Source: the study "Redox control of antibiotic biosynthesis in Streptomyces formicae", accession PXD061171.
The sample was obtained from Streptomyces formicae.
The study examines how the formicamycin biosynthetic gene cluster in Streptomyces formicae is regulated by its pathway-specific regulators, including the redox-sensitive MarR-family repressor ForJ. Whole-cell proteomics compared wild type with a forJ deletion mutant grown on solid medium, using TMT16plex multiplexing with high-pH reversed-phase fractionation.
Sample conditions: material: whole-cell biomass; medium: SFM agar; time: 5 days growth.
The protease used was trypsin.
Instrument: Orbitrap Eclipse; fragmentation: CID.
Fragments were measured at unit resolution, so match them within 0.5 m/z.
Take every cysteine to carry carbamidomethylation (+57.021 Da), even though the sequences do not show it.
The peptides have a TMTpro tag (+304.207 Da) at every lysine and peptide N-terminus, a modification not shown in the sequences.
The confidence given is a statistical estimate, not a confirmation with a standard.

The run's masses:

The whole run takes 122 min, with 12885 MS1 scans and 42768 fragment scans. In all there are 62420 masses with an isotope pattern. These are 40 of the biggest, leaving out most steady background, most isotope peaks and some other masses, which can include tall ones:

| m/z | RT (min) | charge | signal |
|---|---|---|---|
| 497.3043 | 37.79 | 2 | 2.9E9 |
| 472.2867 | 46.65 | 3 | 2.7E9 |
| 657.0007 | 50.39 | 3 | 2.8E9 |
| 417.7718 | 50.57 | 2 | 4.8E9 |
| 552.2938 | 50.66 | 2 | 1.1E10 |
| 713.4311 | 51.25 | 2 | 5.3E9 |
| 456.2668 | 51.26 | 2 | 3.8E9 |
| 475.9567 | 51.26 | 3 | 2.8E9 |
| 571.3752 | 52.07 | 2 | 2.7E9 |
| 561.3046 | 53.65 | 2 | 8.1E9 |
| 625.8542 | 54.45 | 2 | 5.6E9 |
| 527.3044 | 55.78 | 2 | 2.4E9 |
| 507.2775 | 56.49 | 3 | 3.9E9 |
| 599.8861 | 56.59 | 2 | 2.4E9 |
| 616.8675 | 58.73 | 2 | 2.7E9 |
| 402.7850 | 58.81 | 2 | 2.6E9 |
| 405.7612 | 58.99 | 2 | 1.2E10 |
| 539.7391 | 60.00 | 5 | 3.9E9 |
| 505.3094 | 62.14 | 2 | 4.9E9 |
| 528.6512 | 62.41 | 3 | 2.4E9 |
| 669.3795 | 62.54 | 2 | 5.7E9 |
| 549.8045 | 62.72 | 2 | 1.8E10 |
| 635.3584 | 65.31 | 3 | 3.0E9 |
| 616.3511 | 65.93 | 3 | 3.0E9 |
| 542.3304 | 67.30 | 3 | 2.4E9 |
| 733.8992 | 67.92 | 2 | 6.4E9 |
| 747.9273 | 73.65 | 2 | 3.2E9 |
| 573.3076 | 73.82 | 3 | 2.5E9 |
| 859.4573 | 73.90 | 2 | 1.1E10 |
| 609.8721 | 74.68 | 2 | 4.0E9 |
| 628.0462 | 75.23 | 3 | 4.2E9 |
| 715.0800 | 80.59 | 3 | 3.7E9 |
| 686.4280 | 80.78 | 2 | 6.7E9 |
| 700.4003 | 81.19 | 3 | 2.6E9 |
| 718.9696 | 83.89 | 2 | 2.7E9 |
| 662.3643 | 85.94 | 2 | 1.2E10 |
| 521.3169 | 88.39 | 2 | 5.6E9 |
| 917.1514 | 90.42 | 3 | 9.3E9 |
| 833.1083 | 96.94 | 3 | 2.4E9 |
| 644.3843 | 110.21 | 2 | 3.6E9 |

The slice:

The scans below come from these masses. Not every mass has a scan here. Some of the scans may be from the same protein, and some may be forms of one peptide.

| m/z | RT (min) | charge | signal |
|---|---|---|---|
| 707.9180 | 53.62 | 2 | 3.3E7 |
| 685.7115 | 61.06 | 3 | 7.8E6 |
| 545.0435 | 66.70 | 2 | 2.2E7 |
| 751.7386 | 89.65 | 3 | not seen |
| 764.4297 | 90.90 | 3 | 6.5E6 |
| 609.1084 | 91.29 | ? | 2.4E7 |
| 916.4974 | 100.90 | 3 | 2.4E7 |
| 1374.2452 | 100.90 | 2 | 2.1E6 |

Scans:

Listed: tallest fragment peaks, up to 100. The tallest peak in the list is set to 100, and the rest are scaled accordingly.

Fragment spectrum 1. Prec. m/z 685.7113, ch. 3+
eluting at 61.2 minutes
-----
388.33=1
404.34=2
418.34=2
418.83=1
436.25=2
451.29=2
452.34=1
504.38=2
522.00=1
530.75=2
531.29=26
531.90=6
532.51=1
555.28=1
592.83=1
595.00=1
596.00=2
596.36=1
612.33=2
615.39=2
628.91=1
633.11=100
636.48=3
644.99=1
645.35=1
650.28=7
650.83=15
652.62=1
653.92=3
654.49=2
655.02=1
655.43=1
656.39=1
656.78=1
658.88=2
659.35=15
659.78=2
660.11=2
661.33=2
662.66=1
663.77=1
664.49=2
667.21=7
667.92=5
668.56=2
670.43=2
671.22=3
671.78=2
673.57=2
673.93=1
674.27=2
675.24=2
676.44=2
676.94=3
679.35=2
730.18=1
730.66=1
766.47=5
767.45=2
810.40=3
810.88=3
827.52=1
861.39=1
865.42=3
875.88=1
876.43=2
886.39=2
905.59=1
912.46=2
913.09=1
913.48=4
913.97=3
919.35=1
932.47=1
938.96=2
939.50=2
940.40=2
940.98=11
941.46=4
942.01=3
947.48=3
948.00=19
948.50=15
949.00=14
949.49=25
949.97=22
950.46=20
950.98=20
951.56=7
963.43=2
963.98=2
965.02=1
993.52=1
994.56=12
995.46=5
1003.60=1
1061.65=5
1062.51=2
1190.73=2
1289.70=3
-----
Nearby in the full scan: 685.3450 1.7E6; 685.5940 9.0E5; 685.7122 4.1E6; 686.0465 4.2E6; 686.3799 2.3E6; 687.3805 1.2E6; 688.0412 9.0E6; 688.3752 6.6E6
Putative peptide: MCAVVEPEKVER, very strong
Interpreted peaks:
y4++	418.34
y6++	531.29
y7++	596.00
b3+	667.21
b4+	766.47
b4+ iso1	767.45
y11++	810.40
b5+	865.42
b10++	876.43
b11++	940.98
b6+	994.56
b6+ iso1	995.46
y6+	1061.65
y6+ iso1	1062.51
y7+	1190.73
y8+	1289.70

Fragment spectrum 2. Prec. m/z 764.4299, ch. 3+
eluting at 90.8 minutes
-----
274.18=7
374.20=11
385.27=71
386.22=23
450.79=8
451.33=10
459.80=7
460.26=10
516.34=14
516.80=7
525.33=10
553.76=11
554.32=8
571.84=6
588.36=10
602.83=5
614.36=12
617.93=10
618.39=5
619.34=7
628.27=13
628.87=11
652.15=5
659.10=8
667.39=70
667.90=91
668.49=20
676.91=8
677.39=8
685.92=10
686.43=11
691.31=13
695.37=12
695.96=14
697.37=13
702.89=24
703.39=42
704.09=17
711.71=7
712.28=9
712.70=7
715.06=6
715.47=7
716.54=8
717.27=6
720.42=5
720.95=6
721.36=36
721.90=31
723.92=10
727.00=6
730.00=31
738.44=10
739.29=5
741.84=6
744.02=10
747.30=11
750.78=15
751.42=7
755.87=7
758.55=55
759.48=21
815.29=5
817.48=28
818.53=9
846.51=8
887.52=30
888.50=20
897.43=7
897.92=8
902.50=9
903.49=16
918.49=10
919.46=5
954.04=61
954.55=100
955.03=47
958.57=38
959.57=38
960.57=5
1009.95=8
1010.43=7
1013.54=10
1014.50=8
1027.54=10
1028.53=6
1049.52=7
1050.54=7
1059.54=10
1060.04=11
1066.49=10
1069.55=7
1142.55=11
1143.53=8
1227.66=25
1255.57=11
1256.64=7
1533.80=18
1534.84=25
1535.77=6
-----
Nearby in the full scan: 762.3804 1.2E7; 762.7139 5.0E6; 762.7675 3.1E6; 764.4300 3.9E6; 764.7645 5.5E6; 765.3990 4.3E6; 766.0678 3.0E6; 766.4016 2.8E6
Putative peptide: VQTAITMGQVAEPYIPLR, strong
Interpreted peaks:
y3+	385.27
y3+ iso1	386.22
b9++	617.93
b10++	667.39
b4-H2O+	686.43
b11++	703.39
b5+	817.48
b5+ iso1	818.53
y7+	887.52
y7+ iso1	888.50
b14++	897.43
b6+	918.49
b6+ iso1	919.46
b15++	954.04
y8+	958.57
b7+	1049.52
b12+	1533.80

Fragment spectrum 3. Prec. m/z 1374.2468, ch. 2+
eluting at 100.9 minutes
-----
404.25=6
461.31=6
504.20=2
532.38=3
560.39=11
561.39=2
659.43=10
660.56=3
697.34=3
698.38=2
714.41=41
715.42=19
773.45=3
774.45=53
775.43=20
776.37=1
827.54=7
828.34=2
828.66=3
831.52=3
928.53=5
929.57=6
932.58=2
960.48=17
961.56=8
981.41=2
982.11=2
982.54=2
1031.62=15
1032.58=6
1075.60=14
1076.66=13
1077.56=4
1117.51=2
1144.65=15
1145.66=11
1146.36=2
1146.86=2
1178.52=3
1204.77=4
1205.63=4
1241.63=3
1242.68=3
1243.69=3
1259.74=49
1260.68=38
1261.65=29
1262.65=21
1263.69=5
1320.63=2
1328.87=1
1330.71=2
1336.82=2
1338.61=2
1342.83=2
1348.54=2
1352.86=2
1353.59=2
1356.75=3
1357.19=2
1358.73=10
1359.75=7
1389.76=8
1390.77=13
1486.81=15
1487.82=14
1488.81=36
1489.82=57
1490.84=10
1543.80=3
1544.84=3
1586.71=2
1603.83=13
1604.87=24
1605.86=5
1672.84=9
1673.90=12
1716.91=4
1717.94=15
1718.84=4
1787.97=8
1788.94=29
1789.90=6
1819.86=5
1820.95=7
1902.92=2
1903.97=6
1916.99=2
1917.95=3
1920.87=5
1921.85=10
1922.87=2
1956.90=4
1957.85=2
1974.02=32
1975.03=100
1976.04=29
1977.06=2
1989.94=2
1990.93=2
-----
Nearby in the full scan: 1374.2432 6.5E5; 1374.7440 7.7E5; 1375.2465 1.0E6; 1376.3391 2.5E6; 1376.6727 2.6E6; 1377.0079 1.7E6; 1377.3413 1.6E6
Putative peptide: VGVVDGEALDVQGEFTLPLSELR, very strong
Interpreted peaks:
b1+	404.25
b2+	461.31
y4+	504.20
a3+	532.38
b3+	560.39
b3+ iso1	561.39
b4+	659.43
b4+ iso1	660.56
y6-NH3+	697.34
y6+	714.41
y6+ iso1	715.42
b5+	774.45
b5+ iso1	775.43
y7+	827.54
b6+	831.52
y8+	928.53
b7+	960.48
b7+ iso1	961.56
b8+	1031.62
b8+ iso1	1032.58
y9+	1075.60
b9+	1144.65
b9+ iso1	1145.66
y10+	1204.77
y10+ iso1	1205.63
b10-H2O+	1241.63
b10-NH3+	1242.68
b10+	1259.74
b10+ iso1	1260.68
y11+	1261.65
y11+ iso1	1262.65
a11+	1330.71
b11+	1358.73
b11+ iso1	1359.75
y12+	1389.76
b12+	1486.81
b12+ iso1	1487.82
y13+	1488.81
b13+	1543.80
y14+	1603.83
b14+	1672.84
b14+ iso1	1673.90
y15+	1716.91
y16+	1787.97
b15+	1819.86
b16-H2O+	1902.92
b16-NH3+	1903.97
b16+	1920.87
y18-NH3+	1956.90
y18-NH3+ iso1	1957.85
y18+	1974.02

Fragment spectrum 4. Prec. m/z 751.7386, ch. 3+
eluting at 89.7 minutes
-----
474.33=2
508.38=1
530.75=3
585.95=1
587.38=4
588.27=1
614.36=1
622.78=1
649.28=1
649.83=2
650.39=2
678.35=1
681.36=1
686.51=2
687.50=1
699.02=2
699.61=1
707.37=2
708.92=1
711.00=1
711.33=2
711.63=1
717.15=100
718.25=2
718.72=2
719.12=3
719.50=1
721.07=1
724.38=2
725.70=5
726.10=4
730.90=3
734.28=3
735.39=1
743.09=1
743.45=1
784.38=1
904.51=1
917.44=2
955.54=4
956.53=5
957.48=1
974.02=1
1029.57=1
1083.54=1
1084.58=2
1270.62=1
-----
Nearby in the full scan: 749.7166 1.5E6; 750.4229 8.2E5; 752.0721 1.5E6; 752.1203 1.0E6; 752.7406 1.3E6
Putative peptide: no confident match

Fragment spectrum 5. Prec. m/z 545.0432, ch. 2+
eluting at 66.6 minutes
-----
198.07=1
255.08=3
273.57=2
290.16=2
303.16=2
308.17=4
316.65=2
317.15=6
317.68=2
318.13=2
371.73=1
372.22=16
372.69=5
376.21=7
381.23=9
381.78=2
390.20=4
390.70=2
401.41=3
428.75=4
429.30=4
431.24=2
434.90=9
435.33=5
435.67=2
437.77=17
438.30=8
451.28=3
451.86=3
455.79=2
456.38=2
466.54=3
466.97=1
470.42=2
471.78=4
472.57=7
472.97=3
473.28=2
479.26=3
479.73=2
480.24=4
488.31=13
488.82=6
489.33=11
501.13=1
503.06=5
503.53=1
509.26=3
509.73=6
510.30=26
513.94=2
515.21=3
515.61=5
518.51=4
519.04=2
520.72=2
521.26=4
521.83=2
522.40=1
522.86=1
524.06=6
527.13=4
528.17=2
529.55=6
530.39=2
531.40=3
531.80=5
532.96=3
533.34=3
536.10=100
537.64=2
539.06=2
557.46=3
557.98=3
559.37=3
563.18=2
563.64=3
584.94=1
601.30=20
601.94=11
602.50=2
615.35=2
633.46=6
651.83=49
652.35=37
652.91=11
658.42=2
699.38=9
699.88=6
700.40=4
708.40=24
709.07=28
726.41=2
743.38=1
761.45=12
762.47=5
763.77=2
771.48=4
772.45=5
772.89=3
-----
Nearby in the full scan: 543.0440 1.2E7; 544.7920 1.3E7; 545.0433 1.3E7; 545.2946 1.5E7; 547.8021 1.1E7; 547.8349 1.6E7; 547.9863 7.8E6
Putative peptide: not identified

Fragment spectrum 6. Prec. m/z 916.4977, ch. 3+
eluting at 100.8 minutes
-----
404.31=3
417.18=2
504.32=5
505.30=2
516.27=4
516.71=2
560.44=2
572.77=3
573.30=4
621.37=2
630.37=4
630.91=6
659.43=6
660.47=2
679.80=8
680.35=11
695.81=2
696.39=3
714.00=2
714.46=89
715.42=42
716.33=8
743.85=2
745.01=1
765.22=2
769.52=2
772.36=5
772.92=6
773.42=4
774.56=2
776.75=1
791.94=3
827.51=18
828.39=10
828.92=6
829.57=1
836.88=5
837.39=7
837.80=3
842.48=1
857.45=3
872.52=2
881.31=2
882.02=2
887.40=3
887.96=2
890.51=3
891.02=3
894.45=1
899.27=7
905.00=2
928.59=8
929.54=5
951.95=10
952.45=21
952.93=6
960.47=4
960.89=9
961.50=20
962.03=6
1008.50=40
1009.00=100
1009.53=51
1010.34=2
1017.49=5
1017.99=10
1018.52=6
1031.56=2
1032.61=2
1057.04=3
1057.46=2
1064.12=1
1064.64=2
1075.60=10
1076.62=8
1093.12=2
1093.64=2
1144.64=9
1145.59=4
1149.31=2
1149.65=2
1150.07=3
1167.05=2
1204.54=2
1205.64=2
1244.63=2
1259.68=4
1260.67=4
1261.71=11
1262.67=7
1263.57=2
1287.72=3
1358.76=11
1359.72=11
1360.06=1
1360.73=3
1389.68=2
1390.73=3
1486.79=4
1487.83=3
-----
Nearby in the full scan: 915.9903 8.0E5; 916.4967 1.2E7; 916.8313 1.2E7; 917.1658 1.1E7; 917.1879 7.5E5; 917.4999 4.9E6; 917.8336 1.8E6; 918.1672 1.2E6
The same neutral mass as scan 3, at another charge and at about the same time. Recurring here: that scan's b11+, b12+, y4+, y6+, y7+, y8+, y9+ and y11+.
Putative peptide: VGVVDGEALDVQGEFTLPLSELR, very strong
Interpreted peaks:
b1+	404.31
y4+	504.32
y4+ iso1	505.30
b3+	560.44
b4+	659.43
b4+ iso1	660.47
b11++	680.35
y6-H2O+	696.39
y6+	714.46
y6+ iso1	715.42
y7+	827.51
y7+ iso1	828.39
y8+	928.59
y8+ iso1	929.54
b16-H2O++	951.95
b7+	960.47
b16++	960.89
b17-H2O++	1008.50
b17++	1017.99
b8+	1031.56
b8+ iso1	1032.61
y9+	1075.60
y9+ iso1	1076.62
b9+	1144.64
b9+ iso1	1145.59
b10+	1259.68
y11+	1261.71
y11+ iso1	1262.67
b11+	1358.76
b11+ iso1	1359.72
b12+	1486.79
b12+ iso1	1487.83

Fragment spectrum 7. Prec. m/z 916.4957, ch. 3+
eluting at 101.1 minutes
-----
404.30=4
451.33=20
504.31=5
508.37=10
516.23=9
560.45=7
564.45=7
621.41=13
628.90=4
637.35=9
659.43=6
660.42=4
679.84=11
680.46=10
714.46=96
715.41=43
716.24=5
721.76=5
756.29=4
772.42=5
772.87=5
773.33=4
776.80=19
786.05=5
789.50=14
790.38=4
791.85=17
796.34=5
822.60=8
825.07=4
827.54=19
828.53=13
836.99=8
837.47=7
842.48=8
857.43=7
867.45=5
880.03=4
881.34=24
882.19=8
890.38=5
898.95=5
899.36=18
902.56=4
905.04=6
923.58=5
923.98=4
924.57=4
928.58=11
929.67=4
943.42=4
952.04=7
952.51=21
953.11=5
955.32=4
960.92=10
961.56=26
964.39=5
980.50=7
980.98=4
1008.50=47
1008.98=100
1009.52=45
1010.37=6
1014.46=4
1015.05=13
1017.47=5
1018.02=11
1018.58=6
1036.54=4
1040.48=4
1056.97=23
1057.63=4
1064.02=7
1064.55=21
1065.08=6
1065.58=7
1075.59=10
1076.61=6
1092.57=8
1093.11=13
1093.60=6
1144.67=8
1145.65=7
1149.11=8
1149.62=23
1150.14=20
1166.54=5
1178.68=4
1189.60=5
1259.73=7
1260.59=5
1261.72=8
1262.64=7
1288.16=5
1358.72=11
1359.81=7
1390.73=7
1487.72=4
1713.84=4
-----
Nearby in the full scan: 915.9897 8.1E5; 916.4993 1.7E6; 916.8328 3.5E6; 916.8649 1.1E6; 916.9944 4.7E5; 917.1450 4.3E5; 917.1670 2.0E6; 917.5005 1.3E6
Same precursor as scan 6 and at about the same time. Recurring here: scan 6's b16++, b17++, y4+, y6+, y7+, y8+, y9+ and y11+.
Putative peptide: VGVVDGEALDVQGEFTLPLSELR, strong
Interpreted peaks:
b1+	404.30
y4+	504.31
b3+	560.45
b4+	659.43
b11++	679.84
y6+	714.46
y6+ iso1	715.41
b13++	772.42
y7+	827.54
b14++	836.99
y8+	928.58
y8+ iso1	929.67
b16++	960.92
b17-H2O++	1008.98
b17++	1018.02
y9+	1075.59
y9+ iso1	1076.61
b9+	1144.67
b9+ iso1	1145.65
b10+	1259.73
b10+ iso1	1260.59
y11+	1261.72
y11+ iso1	1262.64
b11+	1358.72
b11+ iso1	1359.81

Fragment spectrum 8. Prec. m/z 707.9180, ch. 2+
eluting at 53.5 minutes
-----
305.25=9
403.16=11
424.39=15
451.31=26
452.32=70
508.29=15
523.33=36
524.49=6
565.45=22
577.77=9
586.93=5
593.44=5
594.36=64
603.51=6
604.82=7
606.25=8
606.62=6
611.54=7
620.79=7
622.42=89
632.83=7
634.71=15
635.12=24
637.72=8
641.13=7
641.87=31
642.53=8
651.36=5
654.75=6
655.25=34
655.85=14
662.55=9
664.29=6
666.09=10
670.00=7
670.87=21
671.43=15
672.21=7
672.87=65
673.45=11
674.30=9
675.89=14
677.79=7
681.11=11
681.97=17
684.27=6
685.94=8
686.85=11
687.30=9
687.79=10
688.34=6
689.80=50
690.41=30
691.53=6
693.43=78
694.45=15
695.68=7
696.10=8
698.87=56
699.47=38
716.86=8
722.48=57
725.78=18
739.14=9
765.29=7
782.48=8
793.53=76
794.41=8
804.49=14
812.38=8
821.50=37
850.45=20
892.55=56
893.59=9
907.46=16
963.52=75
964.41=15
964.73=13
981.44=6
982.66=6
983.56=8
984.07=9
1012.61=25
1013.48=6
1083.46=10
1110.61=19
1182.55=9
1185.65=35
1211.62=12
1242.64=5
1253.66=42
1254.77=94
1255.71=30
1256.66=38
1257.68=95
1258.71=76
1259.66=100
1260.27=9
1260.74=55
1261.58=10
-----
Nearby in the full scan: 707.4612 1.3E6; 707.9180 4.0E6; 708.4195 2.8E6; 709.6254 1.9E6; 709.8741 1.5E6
Putative peptide: FAAQAGGGK, very strong
Interpreted peaks:
a1+	424.39
y1+	451.31
b1+	452.32
y2+	508.29
b2+	523.33
b2+ iso1	524.49
y3+	565.45
b3+	594.36
y4+	622.42
y5+	693.43
y5+ iso1	694.45
prec-H2O++	698.87
b4+	722.48
b5+	793.53
b5+ iso1	794.41
y6-NH3+	804.49
y6+	821.50
b6+	850.45
y7+	892.55
y7+ iso1	893.59
b7+	907.46
y8+	963.52
y8+ iso1	964.41

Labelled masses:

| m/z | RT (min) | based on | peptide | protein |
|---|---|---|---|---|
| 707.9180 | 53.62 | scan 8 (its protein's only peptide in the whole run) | FAAQAGGGK | Putative lipoprotein (A0A291QDC5) (rests on one peptide) |
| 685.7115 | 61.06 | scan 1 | MCAVVEPEKVER | purL |
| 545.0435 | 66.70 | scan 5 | unknown | - |
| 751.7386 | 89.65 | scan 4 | unknown | - |
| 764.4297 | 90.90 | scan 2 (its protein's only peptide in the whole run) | VQTAITMGQVAEPYIPLR | pyrH (rests on one peptide) |
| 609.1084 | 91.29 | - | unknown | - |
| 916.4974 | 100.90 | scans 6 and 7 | VGVVDGEALDVQGEFTLPLSELR | purL |
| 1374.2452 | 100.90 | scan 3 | VGVVDGEALDVQGEFTLPLSELR | purL |

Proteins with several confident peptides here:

- Scans 1, 3, 6 and 7: 2 peptides of Phosphoribosylformylglycinamidine synthase subunit PurL (purL, A0A291QBA2). These scans cover residues 327-338 and 715-737 of its 749 residues.